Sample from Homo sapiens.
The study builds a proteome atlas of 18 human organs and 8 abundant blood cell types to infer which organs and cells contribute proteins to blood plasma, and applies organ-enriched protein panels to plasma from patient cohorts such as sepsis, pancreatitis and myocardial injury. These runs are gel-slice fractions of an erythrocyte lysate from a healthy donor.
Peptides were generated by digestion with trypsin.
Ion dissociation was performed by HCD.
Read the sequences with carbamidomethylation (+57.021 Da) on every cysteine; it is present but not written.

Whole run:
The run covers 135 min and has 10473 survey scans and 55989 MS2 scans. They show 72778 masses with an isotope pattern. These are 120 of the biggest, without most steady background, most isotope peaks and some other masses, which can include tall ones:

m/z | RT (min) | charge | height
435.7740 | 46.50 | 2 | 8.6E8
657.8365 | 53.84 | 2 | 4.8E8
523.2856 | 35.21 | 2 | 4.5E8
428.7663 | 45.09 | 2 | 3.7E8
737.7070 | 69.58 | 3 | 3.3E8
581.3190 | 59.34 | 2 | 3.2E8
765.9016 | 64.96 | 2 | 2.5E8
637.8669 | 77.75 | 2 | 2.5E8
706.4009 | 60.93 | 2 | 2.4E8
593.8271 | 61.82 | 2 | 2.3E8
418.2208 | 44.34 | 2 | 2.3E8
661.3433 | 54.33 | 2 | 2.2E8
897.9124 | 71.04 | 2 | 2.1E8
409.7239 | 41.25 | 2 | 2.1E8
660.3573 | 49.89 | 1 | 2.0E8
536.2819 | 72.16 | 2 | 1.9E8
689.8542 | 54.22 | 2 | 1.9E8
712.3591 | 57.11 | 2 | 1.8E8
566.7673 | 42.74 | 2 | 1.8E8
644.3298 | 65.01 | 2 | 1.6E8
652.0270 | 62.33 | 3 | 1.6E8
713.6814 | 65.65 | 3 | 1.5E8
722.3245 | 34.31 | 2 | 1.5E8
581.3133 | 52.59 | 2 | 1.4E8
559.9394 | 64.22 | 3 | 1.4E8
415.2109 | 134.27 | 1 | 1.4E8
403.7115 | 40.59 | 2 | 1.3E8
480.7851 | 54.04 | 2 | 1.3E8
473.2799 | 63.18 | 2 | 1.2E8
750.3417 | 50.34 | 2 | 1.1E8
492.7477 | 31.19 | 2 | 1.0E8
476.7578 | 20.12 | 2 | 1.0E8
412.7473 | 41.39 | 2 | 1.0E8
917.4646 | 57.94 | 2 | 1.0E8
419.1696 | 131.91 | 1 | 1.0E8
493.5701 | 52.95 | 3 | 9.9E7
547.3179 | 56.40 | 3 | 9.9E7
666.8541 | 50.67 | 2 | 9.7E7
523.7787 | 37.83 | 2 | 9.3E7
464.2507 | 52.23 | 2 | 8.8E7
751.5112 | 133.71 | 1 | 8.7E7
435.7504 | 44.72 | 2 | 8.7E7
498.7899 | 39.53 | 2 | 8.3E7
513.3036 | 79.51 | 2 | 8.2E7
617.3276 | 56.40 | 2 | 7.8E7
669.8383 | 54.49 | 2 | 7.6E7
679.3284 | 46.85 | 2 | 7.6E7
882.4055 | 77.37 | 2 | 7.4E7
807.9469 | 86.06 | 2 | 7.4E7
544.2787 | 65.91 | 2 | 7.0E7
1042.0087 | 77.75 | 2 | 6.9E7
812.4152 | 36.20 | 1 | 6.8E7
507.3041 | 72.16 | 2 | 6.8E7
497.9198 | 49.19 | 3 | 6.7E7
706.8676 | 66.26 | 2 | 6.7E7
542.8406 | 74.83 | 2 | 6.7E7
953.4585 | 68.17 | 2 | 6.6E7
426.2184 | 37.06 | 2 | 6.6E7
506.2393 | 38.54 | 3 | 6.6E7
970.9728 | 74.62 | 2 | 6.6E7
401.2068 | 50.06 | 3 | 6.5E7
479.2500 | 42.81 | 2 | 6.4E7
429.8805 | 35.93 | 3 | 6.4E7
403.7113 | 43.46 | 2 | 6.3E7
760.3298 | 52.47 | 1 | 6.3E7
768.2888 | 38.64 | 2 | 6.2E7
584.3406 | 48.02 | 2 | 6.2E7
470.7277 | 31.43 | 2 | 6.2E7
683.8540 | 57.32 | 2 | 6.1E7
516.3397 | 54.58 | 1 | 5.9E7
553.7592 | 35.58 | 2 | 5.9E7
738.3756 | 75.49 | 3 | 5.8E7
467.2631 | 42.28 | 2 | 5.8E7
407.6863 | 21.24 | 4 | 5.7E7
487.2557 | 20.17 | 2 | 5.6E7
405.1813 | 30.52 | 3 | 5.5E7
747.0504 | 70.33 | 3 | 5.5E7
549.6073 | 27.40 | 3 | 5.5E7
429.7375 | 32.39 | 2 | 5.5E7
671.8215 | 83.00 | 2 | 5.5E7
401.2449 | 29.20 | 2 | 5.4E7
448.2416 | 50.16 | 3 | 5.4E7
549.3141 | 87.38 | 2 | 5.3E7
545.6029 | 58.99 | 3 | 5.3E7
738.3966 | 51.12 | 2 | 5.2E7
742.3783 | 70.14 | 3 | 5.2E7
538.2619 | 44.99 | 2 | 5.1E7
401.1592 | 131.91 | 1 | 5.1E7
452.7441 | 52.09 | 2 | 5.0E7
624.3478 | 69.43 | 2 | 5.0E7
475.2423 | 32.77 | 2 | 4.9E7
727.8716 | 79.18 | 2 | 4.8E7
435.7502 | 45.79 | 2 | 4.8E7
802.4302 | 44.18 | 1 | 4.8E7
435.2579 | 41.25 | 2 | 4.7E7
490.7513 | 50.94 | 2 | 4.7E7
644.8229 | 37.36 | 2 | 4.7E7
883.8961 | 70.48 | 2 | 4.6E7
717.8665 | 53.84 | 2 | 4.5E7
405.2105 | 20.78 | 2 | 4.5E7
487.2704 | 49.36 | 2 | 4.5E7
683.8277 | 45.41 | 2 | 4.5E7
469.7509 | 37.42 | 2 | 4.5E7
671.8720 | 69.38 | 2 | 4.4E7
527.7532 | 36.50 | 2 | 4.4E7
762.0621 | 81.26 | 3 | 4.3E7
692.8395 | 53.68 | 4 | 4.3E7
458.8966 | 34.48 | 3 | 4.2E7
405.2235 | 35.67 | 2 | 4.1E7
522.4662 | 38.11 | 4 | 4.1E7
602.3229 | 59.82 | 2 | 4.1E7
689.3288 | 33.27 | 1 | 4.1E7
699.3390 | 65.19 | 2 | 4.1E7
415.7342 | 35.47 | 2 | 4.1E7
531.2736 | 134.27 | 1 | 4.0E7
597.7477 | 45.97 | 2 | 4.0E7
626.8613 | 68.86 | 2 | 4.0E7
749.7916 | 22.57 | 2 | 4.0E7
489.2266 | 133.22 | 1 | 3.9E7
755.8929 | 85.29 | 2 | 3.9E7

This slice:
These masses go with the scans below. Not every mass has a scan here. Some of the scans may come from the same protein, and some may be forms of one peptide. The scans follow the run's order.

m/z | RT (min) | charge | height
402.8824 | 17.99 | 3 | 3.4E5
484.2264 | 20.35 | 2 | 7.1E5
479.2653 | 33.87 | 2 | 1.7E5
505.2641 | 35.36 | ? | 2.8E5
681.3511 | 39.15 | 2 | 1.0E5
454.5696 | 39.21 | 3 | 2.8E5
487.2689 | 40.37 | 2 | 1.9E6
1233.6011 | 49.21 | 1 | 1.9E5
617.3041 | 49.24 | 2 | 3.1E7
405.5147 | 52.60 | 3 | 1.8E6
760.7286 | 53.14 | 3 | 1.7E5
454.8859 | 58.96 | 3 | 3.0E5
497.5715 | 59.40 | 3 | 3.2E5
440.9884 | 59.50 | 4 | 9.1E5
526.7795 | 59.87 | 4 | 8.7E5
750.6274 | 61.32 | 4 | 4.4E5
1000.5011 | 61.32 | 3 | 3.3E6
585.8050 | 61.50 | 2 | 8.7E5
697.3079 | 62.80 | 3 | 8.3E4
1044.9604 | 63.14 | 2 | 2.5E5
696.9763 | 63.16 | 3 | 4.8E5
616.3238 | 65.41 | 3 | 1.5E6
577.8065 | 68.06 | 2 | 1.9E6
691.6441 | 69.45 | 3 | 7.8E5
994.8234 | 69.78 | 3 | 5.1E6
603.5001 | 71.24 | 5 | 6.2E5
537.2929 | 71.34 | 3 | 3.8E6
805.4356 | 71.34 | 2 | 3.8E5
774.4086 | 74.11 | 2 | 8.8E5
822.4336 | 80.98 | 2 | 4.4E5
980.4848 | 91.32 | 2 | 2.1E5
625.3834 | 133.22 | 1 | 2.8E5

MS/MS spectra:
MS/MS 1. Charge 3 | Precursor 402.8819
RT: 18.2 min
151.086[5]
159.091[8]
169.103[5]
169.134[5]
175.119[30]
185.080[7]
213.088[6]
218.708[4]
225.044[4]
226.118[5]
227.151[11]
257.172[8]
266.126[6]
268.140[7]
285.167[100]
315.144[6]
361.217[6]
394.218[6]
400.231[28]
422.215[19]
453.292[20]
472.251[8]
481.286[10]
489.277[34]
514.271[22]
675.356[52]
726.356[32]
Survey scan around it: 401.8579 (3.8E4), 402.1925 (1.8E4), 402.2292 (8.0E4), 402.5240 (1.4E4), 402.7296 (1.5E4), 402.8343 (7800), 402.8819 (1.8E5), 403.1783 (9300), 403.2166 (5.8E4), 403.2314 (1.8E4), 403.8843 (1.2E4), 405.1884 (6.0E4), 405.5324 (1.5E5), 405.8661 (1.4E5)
Marked peaks:
- y1 +R, 175.119
- y3 +PQ, 400.231
- y4 +N, 514.271
- y6 +PD, 726.356
- b2 +RQ, 285.167
- b4 +PV, 481.286
- b2-NH3, 268.140
- b6-H2O, 675.356
- a2, 257.172
- a4, 453.292
- int PD, 213.088
- int QP, 226.118
Rank 1: RQPVPDNPQR [very strong, 99%]
Protein: Erythroid membrane-associated protein (ERMAP, Q96PL5)

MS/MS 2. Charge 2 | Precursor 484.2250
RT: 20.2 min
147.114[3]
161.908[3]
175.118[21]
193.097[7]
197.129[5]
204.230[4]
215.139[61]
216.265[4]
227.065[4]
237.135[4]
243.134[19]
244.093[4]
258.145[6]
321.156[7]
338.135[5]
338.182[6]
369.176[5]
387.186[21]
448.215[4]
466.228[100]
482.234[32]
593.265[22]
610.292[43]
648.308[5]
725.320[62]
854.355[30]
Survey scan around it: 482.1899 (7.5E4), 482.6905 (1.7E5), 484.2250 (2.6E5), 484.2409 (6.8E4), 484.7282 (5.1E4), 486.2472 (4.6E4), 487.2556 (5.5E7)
Marked peaks:
- y1 +R, 175.118
- y2 +Y, 338.182
- y4 +GS, 482.234
- y5 +Q, 610.292
- y6 +D, 725.320
- y7 +E, 854.355
- b2 +LE, 243.134
- y2-NH3, 321.156
- y5-NH3, 593.265
- a2, 215.139
- int DQ, 244.093
Rank 1: LEDQGSYR [strong, 90%]
Protein: Erythroid membrane-associated protein (ERMAP, Q96PL5)

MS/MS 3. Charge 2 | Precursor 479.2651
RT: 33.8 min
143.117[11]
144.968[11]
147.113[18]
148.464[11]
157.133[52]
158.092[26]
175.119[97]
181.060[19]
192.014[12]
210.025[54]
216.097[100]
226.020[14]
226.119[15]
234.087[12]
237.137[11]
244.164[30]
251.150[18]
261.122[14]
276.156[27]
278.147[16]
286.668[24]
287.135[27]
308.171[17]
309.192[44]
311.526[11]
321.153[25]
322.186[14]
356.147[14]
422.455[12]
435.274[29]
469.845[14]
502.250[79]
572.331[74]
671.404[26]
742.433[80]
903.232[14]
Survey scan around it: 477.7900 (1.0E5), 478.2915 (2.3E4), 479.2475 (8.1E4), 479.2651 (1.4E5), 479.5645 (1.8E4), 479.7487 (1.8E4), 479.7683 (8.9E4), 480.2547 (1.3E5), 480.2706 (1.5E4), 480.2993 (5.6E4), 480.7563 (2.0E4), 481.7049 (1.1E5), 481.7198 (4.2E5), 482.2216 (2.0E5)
Marked peaks:
- y1 +R, 175.119
- y2 +F, 322.186
- y3 +I, 435.274
- y4 +H, 572.331
- y4²⁺, 286.668
- y5 +V, 671.404
- y6 +A, 742.433
- b2 +SQ, 216.097
- b3 +A, 287.135
- y1-NH3, 158.092
- int VH, 237.137
- int HI, 251.150
- int AVH, 308.171
Rank 1: SQAVHIFR [very strong, 99%]
Protein: Erythroid membrane-associated protein (ERMAP, Q96PL5)

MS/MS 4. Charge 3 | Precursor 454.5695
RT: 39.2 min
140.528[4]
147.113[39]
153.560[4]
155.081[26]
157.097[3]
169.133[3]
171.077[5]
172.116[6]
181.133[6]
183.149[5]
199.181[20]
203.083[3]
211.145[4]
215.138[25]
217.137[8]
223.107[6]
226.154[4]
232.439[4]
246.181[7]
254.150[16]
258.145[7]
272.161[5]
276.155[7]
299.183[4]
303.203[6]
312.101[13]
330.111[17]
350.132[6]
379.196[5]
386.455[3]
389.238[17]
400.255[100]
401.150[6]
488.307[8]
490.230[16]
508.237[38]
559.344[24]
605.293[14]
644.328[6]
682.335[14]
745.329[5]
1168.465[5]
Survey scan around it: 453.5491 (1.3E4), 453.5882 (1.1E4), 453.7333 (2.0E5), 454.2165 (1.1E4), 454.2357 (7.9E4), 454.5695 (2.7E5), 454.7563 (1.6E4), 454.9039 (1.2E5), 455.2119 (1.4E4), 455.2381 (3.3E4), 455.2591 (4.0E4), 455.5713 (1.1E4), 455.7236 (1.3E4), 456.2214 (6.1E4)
Marked peaks:
- y1 +K, 147.113
- y2 +V, 246.181
- y3 +G, 303.203
- y4 +P, 400.255
- y5²⁺ +D, 258.145
- y6 +E, 644.328
- b3 +KSY, 379.196
- b4 +E, 508.237
- b5 +P, 605.293
- b4-H2O, 490.230
- int PG, 155.081
- int GV, 157.097
- int PL-CO, 183.149
- int PL, 211.145
- int PGV, 254.150
Rank 1: KSYEPLEDPGVK [very strong, 99%]
Protein: Transaldolase (TALDO1, P37837)

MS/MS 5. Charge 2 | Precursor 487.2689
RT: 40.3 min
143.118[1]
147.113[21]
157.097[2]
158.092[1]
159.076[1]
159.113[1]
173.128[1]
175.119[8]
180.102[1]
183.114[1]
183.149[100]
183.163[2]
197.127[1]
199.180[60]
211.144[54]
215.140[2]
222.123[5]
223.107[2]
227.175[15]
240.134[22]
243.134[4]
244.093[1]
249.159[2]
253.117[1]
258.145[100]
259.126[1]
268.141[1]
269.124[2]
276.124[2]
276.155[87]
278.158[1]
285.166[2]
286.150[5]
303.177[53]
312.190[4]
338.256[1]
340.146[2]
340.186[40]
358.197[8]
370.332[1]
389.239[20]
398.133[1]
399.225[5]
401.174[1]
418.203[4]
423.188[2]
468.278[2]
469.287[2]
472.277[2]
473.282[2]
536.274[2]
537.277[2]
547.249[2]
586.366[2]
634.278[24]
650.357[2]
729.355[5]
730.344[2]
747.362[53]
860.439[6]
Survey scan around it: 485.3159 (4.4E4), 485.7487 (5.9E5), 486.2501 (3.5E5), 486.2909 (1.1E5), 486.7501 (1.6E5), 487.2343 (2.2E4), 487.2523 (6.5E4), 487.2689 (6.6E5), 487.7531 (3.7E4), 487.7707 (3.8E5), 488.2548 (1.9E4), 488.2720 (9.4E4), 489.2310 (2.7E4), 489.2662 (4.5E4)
Marked peaks:
- y1 +R, 175.119
- y2 +Q, 303.177
- y3 +D, 418.203
- y4 +E, 547.249
- y5 +S, 634.278
- y6 +L, 747.362
- y7 +I, 860.439
- b2 +LI, 227.175
- y1-NH3, 158.092
- y2-H2O, 285.166
- y2-NH3, 286.150
- y3-NH3, 401.174
- y6-H2O, 729.355
- y6-NH3, 730.344
- a2, 199.180
Rank 1: LILSEDQR [very strong, 99%]
Protein: Erythroid membrane-associated protein (ERMAP, Q96PL5)

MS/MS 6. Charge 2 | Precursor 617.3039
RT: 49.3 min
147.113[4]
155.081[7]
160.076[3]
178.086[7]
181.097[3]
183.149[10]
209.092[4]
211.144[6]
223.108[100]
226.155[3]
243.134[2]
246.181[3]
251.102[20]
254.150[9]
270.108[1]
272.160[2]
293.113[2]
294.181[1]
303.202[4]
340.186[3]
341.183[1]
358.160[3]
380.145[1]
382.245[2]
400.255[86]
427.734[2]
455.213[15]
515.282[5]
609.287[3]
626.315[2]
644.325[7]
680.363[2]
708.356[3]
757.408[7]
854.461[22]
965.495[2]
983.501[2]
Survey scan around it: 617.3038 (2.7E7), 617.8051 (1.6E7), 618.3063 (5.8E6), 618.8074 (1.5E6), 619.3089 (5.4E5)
Against scan 4, the neutral mass is about 128.09 Da lighter. Shared peaks include scan 4's y1, y2, y3, y4 and y6. Shifted by that mass: scan 4's b3 to 251.102 (b2 here), b4 to 380.145 (b3 here).
Marked peaks:
- y1 +K, 147.113
- y2 +V, 246.181
- y3 +G, 303.202
- y4 +P, 400.255
- y5 +D, 515.282
- y6 +E, 644.325
- y7 +L, 757.408
- y8 +P, 854.461
- y8²⁺, 427.734
- y9 +E, 983.501
- b2 +SY, 251.102
- b3 +E, 380.145
- y4-H2O, 382.245
- y6-H2O, 626.315
- y9-H2O, 965.495
- a2, 223.108
- int PG, 155.081
- int PL-CO, 183.149
- int PL, 211.144
- int LE, 243.134
- int PGV, 254.150
- int DPG, 270.108
- int YE, 293.113
- int EPL, 340.186
- int LED, 358.160
- int PLED, 455.213
- int PLEDPG, 609.287
Rank 1: SYEPLEDPGVK [very strong, 99%]
Protein: Transaldolase (TALDO1, P37837)

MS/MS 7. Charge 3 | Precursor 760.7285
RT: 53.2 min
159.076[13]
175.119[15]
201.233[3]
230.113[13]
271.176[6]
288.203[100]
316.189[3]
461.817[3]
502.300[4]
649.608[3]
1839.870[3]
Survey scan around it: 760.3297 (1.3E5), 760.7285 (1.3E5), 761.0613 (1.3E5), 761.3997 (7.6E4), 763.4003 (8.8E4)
Marked peaks:
- y1 +R, 175.119
- y2 +L, 288.203
- b4²⁺, 230.113
- y2-NH3, 271.176
Rank 1: EKSNLAHSLQVAQQQAEELR picked at isotope +1 [weak, 50%]
Protein: Rootletin (CROCC, Q5TZA2), if the peptide is right

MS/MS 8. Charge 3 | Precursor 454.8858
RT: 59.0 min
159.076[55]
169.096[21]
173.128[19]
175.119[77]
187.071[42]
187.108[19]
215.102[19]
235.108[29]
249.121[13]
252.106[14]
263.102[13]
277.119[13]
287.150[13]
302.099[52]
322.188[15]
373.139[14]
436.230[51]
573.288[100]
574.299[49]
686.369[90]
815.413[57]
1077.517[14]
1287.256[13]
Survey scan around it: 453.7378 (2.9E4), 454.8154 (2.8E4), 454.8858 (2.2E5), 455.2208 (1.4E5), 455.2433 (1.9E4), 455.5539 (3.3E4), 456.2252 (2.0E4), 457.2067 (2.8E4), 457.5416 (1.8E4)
Marked peaks:
- y1 +R, 175.119
- y2 +F, 322.188
- y3 +N, 436.230
- y4 +H, 573.288
- y4²⁺, 287.150
- y5 +L, 686.369
- y6 +E, 815.413
- y8 +DF, 1077.517
- b2 +VD, 215.102
- a2, 187.108
- int DA-CO, 159.076
- int DA, 187.071
- int DF-CO, 235.108
- int FE-CO, 249.121
- int DF, 263.102
- int FE, 277.119
- int DAD, 302.099
Rank 1: VDADFELHNFR [very strong, 99%]
Protein: Protein DDI1 homolog 2 (DDI2, Q5TDH0)

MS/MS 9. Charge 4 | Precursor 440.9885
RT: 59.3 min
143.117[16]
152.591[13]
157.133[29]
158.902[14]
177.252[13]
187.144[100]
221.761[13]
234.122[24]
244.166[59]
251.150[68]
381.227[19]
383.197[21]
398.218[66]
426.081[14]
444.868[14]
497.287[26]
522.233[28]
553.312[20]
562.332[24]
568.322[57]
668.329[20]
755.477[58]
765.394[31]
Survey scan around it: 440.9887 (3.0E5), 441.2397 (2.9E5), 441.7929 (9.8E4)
Marked peaks:
- y2 +PK, 244.166
- y3 +H, 381.227
- y5 +TA, 553.312
- y6 +D, 668.329
- y7 +P, 765.394
- y7²⁺, 383.197
- b2 +LH, 251.150
- b3 +F, 398.218
- b4 +V, 497.287
- b5 +A, 568.322
- int PDTAH, 522.233
Rank 1: LHFVAVTLDPDTAHPK [very strong, 99%]
Protein: Erythroid membrane-associated protein (ERMAP, Q96PL5)

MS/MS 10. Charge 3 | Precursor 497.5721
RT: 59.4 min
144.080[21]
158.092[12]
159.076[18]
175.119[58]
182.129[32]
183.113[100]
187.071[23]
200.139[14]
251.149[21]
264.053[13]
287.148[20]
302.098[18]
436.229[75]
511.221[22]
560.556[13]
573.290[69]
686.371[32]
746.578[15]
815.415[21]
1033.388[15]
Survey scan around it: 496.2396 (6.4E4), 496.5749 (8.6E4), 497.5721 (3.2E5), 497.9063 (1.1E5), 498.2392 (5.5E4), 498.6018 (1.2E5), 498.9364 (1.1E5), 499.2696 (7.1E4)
Against scan 8, this peptide measures about 128.06 Da heavier. Recurring here: that scan's y1, y3, y4, y4²⁺, y5 and y6.
Marked peaks:
- y1 +R, 175.119
- y3 +NF, 436.229
- y4 +H, 573.290
- y4²⁺, 287.148
- y5 +L, 686.371
- y6 +E, 815.415
- y1-NH3, 158.092
- a2, 200.139
- int DA-CO, 159.076
- int DA, 187.071
- int LH, 251.149
- int DAD, 302.098
Rank 1: QVDADFELHNFR [strong, 90%]
Protein: Protein DDI1 homolog 2 (DDI2, Q5TDH0)

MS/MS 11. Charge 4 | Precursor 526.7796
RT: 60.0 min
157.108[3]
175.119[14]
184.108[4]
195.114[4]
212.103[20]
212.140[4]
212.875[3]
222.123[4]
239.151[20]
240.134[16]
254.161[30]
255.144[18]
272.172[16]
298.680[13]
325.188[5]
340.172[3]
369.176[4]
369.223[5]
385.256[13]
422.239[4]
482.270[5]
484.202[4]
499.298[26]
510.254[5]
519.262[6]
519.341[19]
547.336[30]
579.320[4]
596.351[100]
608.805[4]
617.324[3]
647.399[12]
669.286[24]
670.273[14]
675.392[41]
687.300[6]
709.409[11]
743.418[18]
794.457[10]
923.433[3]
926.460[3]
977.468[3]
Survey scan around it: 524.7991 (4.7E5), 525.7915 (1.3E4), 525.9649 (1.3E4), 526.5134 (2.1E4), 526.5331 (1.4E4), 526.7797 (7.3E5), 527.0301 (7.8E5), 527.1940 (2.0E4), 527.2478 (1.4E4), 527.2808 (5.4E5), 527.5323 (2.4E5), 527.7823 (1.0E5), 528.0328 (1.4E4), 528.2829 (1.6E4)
Marked peaks:
- y1 +R, 175.119
- y2 +P, 272.172
- y3 +L, 385.256
- y4 +N, 499.298
- y5 +P, 596.351
- y5²⁺, 298.680
- y6 +F, 743.418
- y12²⁺, 709.409
- b6, 687.300
- b9²⁺ +PRP, 519.262
- b11²⁺ +PV, 617.324
- y1-H2O, 157.108
- y2-H2O, 254.161
- y2-NH3, 255.144
- y4-NH3, 482.270
- y5-NH3, 579.320
- b2-H2O, 239.151
- b2-NH3, 240.134
- b3-NH3, 369.176
- b4-NH3, 484.202
- b6-H2O, 669.286
- b6-NH3, 670.273
- b8-NH3, 923.433
- b9-H2O²⁺, 510.254
- b11-NH3²⁺, 608.805
- int PN-CO, 184.108
- int PP, 195.114
- int PN, 212.103
- int PVQ, 325.188
- int PPVQ, 422.239
- int PRPPV, 547.336
- int PRPPVQ, 675.392
Rank 1: QKEN[+0.9840]ADPRPPVQFPNLPR [strong, 95%]
Protein: Protein DDI1 homolog 2 (DDI2, Q5TDH0)

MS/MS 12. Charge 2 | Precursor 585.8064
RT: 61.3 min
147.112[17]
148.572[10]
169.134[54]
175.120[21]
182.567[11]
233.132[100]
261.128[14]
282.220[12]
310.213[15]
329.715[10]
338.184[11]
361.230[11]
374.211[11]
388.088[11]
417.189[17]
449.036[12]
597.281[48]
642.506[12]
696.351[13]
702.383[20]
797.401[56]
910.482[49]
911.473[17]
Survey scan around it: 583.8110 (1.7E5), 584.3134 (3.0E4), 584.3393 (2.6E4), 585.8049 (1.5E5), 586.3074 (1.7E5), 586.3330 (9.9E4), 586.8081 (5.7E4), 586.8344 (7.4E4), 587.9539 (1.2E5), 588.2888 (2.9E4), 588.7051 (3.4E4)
Marked peaks:
- y1 +R, 175.120
- y4 +YCV, 597.281
- y5 +V, 696.351
- y6 +T, 797.401
- y7 +L, 910.482
- b2 +M[+15.9949]L, 261.128
- b3 +L, 374.211
- y3-NH3, 417.189
- b3-CH4SO, 310.213
- a2, 233.132
Rank 1: M[+15.9949]LLTVYCVR [strong, 85%]; or M[+15.9949]LITVYCVR [very weak, 15%]
The sequence fits with Ile and with Leu.
Protein: Protein DDI1 homolog 2 (DDI2, Q5TDH0) (or a close relative)

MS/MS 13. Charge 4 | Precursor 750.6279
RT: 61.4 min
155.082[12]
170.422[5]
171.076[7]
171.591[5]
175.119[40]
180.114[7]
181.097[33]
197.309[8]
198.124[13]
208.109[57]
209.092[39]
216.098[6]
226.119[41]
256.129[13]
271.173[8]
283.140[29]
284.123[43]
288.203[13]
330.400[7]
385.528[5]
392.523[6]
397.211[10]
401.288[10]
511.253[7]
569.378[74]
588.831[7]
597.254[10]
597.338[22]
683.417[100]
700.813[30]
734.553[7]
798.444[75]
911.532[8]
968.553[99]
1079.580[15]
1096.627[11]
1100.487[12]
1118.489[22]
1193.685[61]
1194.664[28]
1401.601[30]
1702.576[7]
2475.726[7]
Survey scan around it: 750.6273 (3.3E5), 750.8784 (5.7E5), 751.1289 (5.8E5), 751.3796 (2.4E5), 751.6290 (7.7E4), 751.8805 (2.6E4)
Marked peaks:
- y1 +R, 175.119
- y2 +L, 288.203
- y3 +L, 401.288
- y5 +PA, 569.378
- y6 +N, 683.417
- y7 +D, 798.444
- y8 +L, 911.532
- y9 +G, 968.553
- y11²⁺ +PQ, 597.338
- b2 +QP, 226.119
- y2-NH3, 271.173
- y10-NH3, 1079.580
- b2-H2O, 208.109
- b2-NH3, 209.092
- b11-NH3, 1118.489
- b14-NH3, 1401.601
- b14-H2O²⁺, 700.813
- a2, 198.124
- int PG, 155.082
- int QS, 216.098
- int PGT, 256.129
- int PQG, 283.140
- int PGE, 284.123
- int PGEI, 397.211
- int PQGLD, 511.253
Rank 1: QPPGTQQSHSSPGEITSSPQGLDNPALLR [strong, 90%]
Protein: Protein DDI1 homolog 2 (DDI2, Q5TDH0)

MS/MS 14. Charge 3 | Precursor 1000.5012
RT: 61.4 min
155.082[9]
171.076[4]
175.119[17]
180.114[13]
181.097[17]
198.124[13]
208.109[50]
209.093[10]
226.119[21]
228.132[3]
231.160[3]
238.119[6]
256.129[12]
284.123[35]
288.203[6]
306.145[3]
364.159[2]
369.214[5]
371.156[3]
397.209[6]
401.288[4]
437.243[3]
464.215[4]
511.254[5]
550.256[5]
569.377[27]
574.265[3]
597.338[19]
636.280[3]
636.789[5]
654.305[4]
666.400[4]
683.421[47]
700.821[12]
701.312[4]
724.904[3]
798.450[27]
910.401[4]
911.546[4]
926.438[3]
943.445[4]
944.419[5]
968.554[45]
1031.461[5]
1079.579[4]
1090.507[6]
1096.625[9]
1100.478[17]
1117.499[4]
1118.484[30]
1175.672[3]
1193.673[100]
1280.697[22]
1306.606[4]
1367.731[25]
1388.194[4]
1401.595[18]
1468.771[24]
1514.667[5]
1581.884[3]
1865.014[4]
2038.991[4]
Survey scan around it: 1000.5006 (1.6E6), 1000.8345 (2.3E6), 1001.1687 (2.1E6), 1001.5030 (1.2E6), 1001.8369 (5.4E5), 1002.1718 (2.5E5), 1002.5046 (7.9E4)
The same neutral mass as scan 13, in a different charge state and at about the same time. The peaks in common include that scan's y1, y2, y3, y5, y6, y7, y9 and y11²⁺.
Marked peaks:
- y1 +R, 175.119
- y2 +L, 288.203
- y3 +L, 401.288
- y5 +PA, 569.377
- y6 +N, 683.421
- y7 +D, 798.450
- y9 +GL, 968.554
- y10 +Q, 1096.625
- y11 +P, 1193.673
- y11²⁺, 597.338
- y12 +S, 1280.697
- y13 +S, 1367.731
- y14 +T, 1468.771
- b2 +QP, 226.119
- y6-NH3, 666.400
- y10-NH3, 1079.579
- b2-H2O, 208.109
- b2-NH3, 209.093
- b3-NH3, 306.145
- b5-NH3, 464.215
- b9-H2O, 943.445
- b9-NH3, 944.419
- b10-NH3, 1031.461
- b11-H2O, 1117.499
- b11-NH3, 1118.484
- b13-NH3²⁺, 636.789
- b14-NH3, 1401.595
- b14-H2O²⁺, 700.821
- b14-NH3²⁺, 701.312
- a2, 198.124
- int PG, 155.082
- int PGT-H2O, 238.119
- int PGT, 256.129
- int PGE, 284.123
- int SPGE, 371.156
- int PGEI, 397.209
- int PQGLD, 511.254
Rank 1: QPPGTQQSHSSPGEITSSPQGLDNPALLR [very strong, 99%]
Protein: Protein DDI1 homolog 2 (DDI2, Q5TDH0)

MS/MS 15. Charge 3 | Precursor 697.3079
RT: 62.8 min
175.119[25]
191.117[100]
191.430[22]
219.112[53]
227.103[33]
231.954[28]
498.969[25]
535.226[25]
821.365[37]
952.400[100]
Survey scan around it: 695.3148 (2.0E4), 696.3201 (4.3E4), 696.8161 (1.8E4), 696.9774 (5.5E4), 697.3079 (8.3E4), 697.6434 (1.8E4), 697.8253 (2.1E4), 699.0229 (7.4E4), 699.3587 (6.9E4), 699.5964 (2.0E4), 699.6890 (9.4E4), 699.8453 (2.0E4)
Marked peaks:
- y1 +R, 175.119
- y4 +CAE, 535.226
- y7 +SQA, 821.365
- y8 +M, 952.400
- b2 +AF, 219.112
- a2, 191.117
Rank 1: AFVDSGAQM[+15.9949]TIMSQACAER picked at isotope +1 [strong, 85%]
Protein: Protein DDI1 homolog 2 (DDI2, Q5TDH0) (or a close relative)

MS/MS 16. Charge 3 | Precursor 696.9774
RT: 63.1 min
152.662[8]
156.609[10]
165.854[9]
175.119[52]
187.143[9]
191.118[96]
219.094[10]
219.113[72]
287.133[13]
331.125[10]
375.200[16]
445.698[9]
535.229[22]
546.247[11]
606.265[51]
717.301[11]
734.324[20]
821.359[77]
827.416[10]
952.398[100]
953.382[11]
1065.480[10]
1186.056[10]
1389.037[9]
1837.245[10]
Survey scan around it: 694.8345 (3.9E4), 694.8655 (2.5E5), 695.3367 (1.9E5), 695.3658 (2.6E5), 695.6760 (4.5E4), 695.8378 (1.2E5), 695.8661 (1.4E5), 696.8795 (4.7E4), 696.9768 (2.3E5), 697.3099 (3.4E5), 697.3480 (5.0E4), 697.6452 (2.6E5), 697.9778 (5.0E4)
Marked peaks:
- y1 +R, 175.119
- y3 +AE, 375.200
- y4 +C, 535.229
- y5 +A, 606.265
- y6 +Q, 734.324
- y7 +S, 821.359
- y8 +M, 952.398
- y9 +I, 1065.480
- b2 +AF, 219.113
- y2-NH3, 287.133
- y6-NH3, 717.301
- a2, 191.118
- int DSGA, 331.125
Rank 1: AFVDSGAQM[+15.9949]TIMSQACAER [very strong, 99%]
Protein: Protein DDI1 homolog 2 (DDI2, Q5TDH0) (or a close relative)

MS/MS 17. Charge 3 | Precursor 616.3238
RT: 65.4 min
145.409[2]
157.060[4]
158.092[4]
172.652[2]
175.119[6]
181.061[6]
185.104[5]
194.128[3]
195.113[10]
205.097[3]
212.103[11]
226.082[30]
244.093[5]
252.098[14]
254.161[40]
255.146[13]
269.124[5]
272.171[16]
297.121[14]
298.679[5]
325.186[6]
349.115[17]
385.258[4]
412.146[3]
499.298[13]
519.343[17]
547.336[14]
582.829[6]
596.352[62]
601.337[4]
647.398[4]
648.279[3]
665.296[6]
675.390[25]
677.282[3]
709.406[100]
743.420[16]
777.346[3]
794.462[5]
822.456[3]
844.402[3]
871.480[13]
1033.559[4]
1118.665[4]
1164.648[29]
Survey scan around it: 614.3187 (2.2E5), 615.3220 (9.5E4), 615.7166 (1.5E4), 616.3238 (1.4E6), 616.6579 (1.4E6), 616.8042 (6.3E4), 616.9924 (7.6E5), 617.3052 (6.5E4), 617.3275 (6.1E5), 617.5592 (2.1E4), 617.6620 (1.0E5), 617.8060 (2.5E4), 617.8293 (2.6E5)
Against scan 11, this peptide measures about 257.14 Da lighter. The peaks in common include scan 11's y1, y2, y3, y4, y5, y5²⁺, y6 and y12²⁺.
Marked peaks:
- y1 +R, 175.119
- y2 +P, 272.171
- y3 +L, 385.258
- y4 +N, 499.298
- y5 +P, 596.352
- y5²⁺, 298.679
- y6 +F, 743.420
- y7 +Q, 871.480
- y10 +PPV, 1164.648
- y10²⁺, 582.829
- y12²⁺ +PR, 709.406
- b2 +EN, 244.093
- y1-NH3, 158.092
- y2-H2O, 254.161
- y2-NH3, 255.146
- b2-H2O, 226.082
- b3-H2O, 297.121
- b4-H2O, 412.146
- b6-H2O, 665.296
- int PP, 195.113
- int PN, 212.103
- int PVQ, 325.186
- int PRPPV, 547.336
- int PRPPVQ, 675.390
Rank 1: ENADPRPPVQFPNLPR [very strong, 99%]
Protein: Protein DDI1 homolog 2 (DDI2, Q5TDH0)

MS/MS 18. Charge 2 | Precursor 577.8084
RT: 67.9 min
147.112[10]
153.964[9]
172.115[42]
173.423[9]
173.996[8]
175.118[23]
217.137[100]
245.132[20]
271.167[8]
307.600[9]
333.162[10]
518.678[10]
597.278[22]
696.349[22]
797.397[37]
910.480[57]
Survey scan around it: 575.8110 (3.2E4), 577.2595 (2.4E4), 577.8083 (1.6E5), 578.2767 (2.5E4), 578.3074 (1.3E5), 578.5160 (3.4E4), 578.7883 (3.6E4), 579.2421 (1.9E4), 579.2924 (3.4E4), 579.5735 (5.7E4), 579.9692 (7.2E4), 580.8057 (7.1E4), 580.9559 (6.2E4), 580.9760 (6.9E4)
Against scan 12, this peptide measures about 16.00 Da lighter. Recurring here: scan 12's y1, y4, y5, y6 and y7. Shifted by that mass: that scan's b2 to 245.132.
Marked peaks:
- y1 +R, 175.118
- y4 +YCV, 597.278
- y5 +V, 696.349
- y6 +T, 797.397
- y7 +L, 910.480
- b2 +ML, 245.132
- a2, 217.137
Rank 1: MLLTVYCVR [strong, 85%]; or MLITVYCVR [very weak, 15%]
The sequence fits with Ile and with Leu.
Protein: Protein DDI1 homolog 2 (DDI2, Q5TDH0) (or a close relative)

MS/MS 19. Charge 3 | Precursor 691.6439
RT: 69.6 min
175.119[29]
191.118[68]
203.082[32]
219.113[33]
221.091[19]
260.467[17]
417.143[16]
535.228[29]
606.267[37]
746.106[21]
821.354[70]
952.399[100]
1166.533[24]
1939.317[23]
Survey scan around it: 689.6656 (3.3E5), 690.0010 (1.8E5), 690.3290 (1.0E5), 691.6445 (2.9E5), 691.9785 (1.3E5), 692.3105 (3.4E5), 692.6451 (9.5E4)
Compared with scan 16, this peptide measures about 16.00 Da lighter. Shared peaks include scan 16's b2, y1, y4, y5, y7 and y8.
Marked peaks:
- y1 +R, 175.119
- y4 +CAE, 535.228
- y5 +A, 606.267
- y7 +SQ, 821.354
- y8 +M, 952.399
- y10 +TI, 1166.533
- b2 +AF, 219.113
- a2, 191.118
Rank 1: AFVDSGAQMTIMSQACAER [strong, 90%]
Protein: Protein DDI1 homolog 2 (DDI2, Q5TDH0) (or a close relative)

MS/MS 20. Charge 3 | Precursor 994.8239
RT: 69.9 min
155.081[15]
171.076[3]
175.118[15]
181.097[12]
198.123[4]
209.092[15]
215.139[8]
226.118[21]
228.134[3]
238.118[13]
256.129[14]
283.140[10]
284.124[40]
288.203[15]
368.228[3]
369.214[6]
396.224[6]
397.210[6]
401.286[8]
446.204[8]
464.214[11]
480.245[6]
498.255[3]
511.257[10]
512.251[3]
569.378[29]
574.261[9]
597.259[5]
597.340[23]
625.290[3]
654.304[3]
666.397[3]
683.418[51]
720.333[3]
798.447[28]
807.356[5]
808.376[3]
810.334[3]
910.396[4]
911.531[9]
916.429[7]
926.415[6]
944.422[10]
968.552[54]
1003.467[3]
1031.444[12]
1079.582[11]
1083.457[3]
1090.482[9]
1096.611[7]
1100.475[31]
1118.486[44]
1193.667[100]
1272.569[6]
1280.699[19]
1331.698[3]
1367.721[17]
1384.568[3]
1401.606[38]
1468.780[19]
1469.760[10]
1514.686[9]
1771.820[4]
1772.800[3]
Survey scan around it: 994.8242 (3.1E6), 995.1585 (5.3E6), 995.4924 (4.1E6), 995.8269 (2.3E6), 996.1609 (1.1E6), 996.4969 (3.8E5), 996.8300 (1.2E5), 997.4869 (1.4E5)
Relative to scan 14, this peptide measures about 17.03 Da lighter. Recurring here: that scan's y7, y9, y10, y11, y11²⁺, y12, y13 and y14. Shifted by that mass: scan 14's b2 to 209.092.
Marked peaks:
- y1 +R, 175.118
- y2 +L, 288.203
- y3 +L, 401.286
- y5 +PA, 569.378
- y6 +N, 683.418
- y7 +D, 798.447
- y8 +L, 911.531
- y9 +G, 968.552
- y10 +Q, 1096.611
- y11 +P, 1193.667
- y11²⁺, 597.340
- y12 +S, 1280.699
- y13 +S, 1367.721
- y14 +T, 1468.780
- b2 +[-17.0265]-QP, 209.092
- b5 +PGT, 464.214
- b7 +QQ, 720.333
- b8 +S, 807.356
- b9 +H, 944.422
- b10 +S, 1031.444
- b11 +S, 1118.486
- b13 +PG, 1272.569
- b14 +E, 1401.606
- b15 +I, 1514.686
- b16²⁺ +T, 808.376
- y6-NH3, 666.397
- y10-NH3, 1079.582
- b5-H2O, 446.204
- b6-H2O, 574.261
- b9-H2O, 926.415
- b11-H2O, 1100.475
- b14-NH3, 1384.568
- a2, 181.097
- a9, 916.429
- int PG, 155.081
- int PQ-CO, 198.123
- int IT, 215.139
- int PQ, 226.118
- int PGT-H2O, 238.118
- int PGT, 256.129
- int PQG, 283.140
- int PGE, 284.124
- int PQGL, 396.224
- int PGEI, 397.210
- int PGEIT, 498.255
- int PGTQQ, 512.251
- int PQGLDN, 625.290
Rank 1: [-17.0265]-QPPGTQQSHSSPGEITSSPQGLDNPALLR [very strong, 99%]
Protein: Protein DDI1 homolog 2 (DDI2, Q5TDH0)

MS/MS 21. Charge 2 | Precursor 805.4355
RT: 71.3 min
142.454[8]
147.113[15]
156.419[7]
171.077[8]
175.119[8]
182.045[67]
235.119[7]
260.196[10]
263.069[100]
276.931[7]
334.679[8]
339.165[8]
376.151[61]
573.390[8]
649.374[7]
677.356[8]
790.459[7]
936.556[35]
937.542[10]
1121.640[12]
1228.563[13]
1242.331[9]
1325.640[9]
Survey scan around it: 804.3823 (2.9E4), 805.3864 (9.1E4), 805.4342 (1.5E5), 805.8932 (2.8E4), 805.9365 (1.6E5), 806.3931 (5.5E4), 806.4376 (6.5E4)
Marked peaks:
- y1 +K, 147.113
- y2 +L, 260.196
- y5 +LSL, 573.390
- y8 +PHE, 936.556
- y10 +AN, 1121.640
- b2 +DM[+15.9949], 263.069
- b3 +L, 376.151
- int PH, 235.119
- int PHELSL, 677.356
Rank 1: DM[+15.9949]LLANPHELSLLK [very strong, 99%]
Protein: Protein DDI1 homolog 2 (DDI2, Q5TDH0)

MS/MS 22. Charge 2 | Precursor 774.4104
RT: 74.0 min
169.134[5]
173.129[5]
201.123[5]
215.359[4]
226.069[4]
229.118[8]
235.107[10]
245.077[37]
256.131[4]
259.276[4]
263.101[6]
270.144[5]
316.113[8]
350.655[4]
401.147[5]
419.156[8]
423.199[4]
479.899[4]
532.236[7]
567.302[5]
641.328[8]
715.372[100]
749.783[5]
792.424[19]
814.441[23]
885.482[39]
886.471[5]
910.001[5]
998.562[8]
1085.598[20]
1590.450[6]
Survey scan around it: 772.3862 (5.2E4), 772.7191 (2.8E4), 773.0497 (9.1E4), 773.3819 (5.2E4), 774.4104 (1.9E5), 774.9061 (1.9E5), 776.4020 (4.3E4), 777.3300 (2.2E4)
Marked peaks:
- y7, 715.372
- y8 +V, 814.441
- y9 +A, 885.482
- y10 +I, 998.562
- y11 +S, 1085.598
- b2 +ID, 229.118
- b5-H2O, 532.236
- a2, 201.123
- int FS, 235.107
- int PGT, 256.131
- int DF, 263.101
Rank 1: IDFSSIAVPGTSSPR[+14.0157] [very weak, 35%]
Protein: Protein DDI1 homolog 2 (DDI2, Q5TDH0), if the peptide is right

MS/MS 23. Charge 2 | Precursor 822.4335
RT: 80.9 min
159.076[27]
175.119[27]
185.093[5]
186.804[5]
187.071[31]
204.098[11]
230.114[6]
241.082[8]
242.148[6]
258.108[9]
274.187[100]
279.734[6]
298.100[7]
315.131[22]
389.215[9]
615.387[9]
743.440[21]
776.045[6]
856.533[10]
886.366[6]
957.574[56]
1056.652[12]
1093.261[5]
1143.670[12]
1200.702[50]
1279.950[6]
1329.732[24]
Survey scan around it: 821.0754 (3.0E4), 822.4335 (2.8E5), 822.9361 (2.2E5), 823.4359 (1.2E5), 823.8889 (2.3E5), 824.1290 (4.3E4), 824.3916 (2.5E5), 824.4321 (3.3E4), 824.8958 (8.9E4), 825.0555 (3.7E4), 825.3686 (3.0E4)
Marked peaks:
- y1 +R, 175.119
- y2 +V, 274.187
- y3 +D, 389.215
- y5 +IL, 615.387
- y6 +Q, 743.440
- y7 +L, 856.533
- y8 +T, 957.574
- y9 +V, 1056.652
- y10 +S, 1143.670
- y11 +G, 1200.702
- y12 +E, 1329.732
- b2 +DA, 187.071
- b3 +Q, 315.131
- b3-NH3, 298.100
- a2, 159.076
- int QE-CO, 230.114
- int LQ, 242.148
- int QE, 258.108
Rank 1: DAQEGSVTLQILDVR [very strong, 99%]
Protein: Erythroid membrane-associated protein (ERMAP, Q96PL5)

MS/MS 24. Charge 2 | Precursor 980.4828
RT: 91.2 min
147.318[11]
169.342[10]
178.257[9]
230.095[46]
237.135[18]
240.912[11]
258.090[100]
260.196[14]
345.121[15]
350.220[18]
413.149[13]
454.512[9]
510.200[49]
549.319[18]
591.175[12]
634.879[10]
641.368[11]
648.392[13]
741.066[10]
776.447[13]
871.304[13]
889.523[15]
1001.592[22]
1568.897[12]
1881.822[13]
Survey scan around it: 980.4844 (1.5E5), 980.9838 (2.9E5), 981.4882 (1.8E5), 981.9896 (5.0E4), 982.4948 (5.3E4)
Marked peaks:
- y3 +CSF, 413.149
- y4 +P, 510.200
- b2 +VH, 237.135
- b3 +L, 350.220
- b5 +AQ, 549.319
- b6 +V, 648.392
- b7 +Q, 776.447
- b8 +I, 889.523
- int PCS, 345.121
Rank 1: VHLAQVQIEGDFLPCSF [very strong, 99%]
Protein: Protein DDI1 homolog 2 (DDI2, Q5TDH0)

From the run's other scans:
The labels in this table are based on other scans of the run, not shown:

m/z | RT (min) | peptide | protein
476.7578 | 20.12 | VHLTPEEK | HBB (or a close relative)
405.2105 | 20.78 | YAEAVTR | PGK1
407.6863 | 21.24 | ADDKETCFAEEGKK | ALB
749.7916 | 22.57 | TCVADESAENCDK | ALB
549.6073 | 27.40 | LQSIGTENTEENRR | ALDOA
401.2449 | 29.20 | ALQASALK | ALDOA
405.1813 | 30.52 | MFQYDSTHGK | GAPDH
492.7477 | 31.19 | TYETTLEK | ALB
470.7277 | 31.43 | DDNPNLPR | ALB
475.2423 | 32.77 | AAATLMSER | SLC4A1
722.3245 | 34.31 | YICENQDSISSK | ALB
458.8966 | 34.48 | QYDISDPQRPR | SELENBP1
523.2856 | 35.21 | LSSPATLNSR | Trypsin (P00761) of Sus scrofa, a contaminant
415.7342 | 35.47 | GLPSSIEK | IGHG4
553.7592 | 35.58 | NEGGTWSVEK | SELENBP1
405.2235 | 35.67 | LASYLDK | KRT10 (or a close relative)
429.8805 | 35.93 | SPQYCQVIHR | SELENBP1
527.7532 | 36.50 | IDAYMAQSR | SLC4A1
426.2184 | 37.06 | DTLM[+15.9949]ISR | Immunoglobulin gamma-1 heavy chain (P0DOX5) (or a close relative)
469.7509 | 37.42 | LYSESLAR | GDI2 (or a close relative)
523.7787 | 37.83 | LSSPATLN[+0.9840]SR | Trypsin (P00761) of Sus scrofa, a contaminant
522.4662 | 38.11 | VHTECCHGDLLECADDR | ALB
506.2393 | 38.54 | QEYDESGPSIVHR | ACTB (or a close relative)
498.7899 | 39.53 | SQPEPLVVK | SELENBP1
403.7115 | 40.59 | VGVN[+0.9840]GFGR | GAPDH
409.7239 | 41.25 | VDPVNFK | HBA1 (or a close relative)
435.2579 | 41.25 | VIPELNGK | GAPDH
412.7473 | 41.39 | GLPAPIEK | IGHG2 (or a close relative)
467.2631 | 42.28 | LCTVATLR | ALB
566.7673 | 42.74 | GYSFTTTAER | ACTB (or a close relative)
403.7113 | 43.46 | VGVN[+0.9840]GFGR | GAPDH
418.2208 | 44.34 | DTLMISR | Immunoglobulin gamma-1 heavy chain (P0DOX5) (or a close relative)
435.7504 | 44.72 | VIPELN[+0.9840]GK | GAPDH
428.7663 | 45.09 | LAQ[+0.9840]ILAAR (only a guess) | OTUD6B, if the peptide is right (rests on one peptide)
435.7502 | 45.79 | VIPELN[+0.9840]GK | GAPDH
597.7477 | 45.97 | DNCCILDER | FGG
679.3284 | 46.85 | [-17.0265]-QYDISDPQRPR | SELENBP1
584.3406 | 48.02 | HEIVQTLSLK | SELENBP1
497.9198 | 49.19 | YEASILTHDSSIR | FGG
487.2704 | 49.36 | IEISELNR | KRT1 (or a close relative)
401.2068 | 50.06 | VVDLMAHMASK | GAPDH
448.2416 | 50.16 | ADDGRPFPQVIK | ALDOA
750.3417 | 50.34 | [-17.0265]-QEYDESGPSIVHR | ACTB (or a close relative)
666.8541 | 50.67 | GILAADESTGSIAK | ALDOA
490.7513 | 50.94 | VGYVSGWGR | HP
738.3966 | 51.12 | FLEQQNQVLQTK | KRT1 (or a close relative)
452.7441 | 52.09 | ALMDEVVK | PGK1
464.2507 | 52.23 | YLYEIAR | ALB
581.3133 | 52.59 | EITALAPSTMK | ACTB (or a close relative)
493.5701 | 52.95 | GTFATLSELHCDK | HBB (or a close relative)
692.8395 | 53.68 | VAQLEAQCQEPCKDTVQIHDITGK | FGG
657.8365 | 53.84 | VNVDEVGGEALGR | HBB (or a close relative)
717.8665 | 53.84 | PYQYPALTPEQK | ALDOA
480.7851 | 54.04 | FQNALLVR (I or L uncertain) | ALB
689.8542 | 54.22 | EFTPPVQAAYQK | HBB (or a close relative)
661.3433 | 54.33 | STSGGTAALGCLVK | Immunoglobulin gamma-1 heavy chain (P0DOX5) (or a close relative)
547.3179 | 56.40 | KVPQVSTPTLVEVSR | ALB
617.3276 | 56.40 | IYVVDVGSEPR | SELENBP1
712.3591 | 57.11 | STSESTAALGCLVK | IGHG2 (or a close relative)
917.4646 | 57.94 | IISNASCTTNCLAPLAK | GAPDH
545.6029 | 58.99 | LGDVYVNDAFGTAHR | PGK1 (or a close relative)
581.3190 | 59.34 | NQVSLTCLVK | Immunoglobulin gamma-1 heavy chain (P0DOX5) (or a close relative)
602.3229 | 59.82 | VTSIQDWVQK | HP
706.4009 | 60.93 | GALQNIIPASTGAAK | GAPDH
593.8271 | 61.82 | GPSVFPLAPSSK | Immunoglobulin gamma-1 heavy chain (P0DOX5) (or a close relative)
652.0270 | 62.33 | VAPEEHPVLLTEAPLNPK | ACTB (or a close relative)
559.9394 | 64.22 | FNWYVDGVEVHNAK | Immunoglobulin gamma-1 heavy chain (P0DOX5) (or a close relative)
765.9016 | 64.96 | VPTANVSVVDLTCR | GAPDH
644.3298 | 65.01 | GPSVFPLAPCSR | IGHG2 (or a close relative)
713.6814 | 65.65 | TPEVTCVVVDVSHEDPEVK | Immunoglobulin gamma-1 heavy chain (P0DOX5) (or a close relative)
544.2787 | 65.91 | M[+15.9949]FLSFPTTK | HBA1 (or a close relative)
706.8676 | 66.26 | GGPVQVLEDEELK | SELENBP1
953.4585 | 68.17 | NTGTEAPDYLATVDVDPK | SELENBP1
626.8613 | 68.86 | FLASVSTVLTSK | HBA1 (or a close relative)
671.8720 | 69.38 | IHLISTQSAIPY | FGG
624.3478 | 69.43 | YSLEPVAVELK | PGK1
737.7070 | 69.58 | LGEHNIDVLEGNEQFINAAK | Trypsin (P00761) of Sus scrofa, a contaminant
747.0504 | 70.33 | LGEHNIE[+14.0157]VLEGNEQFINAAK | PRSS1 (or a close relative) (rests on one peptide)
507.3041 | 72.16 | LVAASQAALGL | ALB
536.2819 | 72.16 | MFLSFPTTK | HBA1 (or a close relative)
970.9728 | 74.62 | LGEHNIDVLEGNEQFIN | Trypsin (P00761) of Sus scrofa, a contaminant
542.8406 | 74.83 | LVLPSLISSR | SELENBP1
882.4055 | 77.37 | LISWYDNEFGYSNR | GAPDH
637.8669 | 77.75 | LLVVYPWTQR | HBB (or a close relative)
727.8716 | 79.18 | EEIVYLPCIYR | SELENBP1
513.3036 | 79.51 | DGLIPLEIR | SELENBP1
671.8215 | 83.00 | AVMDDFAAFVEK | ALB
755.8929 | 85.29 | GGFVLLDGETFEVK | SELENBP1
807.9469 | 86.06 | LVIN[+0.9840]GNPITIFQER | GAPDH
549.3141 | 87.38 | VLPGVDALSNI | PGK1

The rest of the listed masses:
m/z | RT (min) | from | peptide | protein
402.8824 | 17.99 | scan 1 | RQPVPDNPQR | ERMAP
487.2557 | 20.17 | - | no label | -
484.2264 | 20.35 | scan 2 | LEDQGSYR | ERMAP
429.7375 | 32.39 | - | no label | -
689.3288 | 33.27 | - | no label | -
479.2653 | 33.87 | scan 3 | SQAVHIFR | ERMAP
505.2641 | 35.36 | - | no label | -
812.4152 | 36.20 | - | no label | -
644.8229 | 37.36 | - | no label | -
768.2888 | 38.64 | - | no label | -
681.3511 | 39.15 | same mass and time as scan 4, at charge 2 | KSYEPLEDPGVK | TALDO1
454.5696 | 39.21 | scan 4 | KSYEPLEDPGVK | TALDO1
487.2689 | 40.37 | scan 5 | LILSEDQR | ERMAP
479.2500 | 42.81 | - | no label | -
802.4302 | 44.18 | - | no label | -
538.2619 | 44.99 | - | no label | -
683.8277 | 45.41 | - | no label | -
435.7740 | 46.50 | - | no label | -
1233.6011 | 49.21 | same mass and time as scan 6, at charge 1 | SYEPLEDPGVK | TALDO1
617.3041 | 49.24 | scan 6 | SYEPLEDPGVK | TALDO1
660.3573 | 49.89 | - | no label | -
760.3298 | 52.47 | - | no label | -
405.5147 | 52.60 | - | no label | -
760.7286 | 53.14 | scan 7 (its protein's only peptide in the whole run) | EKSNLAHSLQVAQQQAEELR picked at isotope +1 (uncertain) | CROCC, if the peptide is right (rests on one peptide)
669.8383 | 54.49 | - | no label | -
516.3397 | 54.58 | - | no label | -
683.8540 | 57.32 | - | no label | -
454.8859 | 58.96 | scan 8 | VDADFELHNFR | DDI2
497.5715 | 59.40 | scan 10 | QVDADFELHNFR | DDI2
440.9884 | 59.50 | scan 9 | LHFVAVTLDPDTAHPK | ERMAP
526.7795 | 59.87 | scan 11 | QKEN[+0.9840]ADPRPPVQFPNLPR | DDI2
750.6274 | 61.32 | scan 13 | QPPGTQQSHSSPGEITSSPQGLDNPALLR | DDI2
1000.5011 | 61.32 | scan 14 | QPPGTQQSHSSPGEITSSPQGLDNPALLR | DDI2
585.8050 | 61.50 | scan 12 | M[+15.9949]LLTVYCVR | DDI2 (or a close relative)
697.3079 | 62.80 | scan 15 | AFVDSGAQM[+15.9949]TIMSQACAER picked at isotope +1 | DDI2 (or a close relative)
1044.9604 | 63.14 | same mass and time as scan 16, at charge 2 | AFVDSGAQM[+15.9949]TIMSQACAER | DDI2 (or a close relative)
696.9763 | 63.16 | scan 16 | AFVDSGAQM[+15.9949]TIMSQACAER | DDI2 (or a close relative)
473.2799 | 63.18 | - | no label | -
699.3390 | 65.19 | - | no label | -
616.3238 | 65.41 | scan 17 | ENADPRPPVQFPNLPR | DDI2
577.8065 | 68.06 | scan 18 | MLLTVYCVR | DDI2 (or a close relative)
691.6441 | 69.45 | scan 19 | AFVDSGAQMTIMSQACAER | DDI2 (or a close relative)
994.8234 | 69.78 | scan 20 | [-17.0265]-QPPGTQQSHSSPGEITSSPQGLDNPALLR | DDI2
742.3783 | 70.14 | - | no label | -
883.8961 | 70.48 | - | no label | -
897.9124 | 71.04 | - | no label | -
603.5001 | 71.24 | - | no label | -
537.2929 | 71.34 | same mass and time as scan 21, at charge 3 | DM[+15.9949]LLANPHELSLLK | DDI2
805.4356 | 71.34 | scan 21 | DM[+15.9949]LLANPHELSLLK | DDI2
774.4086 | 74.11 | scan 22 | IDFSSIAVPGTSSPR[+14.0157] (only a guess) | DDI2, if the peptide is right
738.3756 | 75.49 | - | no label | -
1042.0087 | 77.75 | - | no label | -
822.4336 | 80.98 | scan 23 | DAQEGSVTLQILDVR | ERMAP
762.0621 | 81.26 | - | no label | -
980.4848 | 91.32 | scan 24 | VHLAQVQIEGDFLPCSF | DDI2
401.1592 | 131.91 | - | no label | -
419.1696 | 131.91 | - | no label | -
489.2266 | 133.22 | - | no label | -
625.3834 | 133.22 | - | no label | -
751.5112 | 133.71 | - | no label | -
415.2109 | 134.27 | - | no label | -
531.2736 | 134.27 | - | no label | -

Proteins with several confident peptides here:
- Scans 1, 2, 3, 5, 9 and 23: 6 peptides of Erythroid membrane-associated protein (ERMAP, Q96PL5). These scans cover residues 74-81, 103-125, 235-258 and 266-275 of its 475 residues.
- Scans 4 and 6: 2 peptides of Transaldolase (TALDO1, P37837). These scans cover residues 204-215 of its 337 residues.
- Scans 8, 10, 11, 12, 13, 14, 15, 16, 17, 18, 19, 20, 21 and 24: 9 peptides of Protein DDI1 homolog 2 (DDI2, Q5TDH0). These scans cover residues 1-9, 20-31, 76-93, 111-153, 249-267 and 294-310 of its 399 residues. 2 of the peptides could also come from a close relative. Scan 22 may belong here too.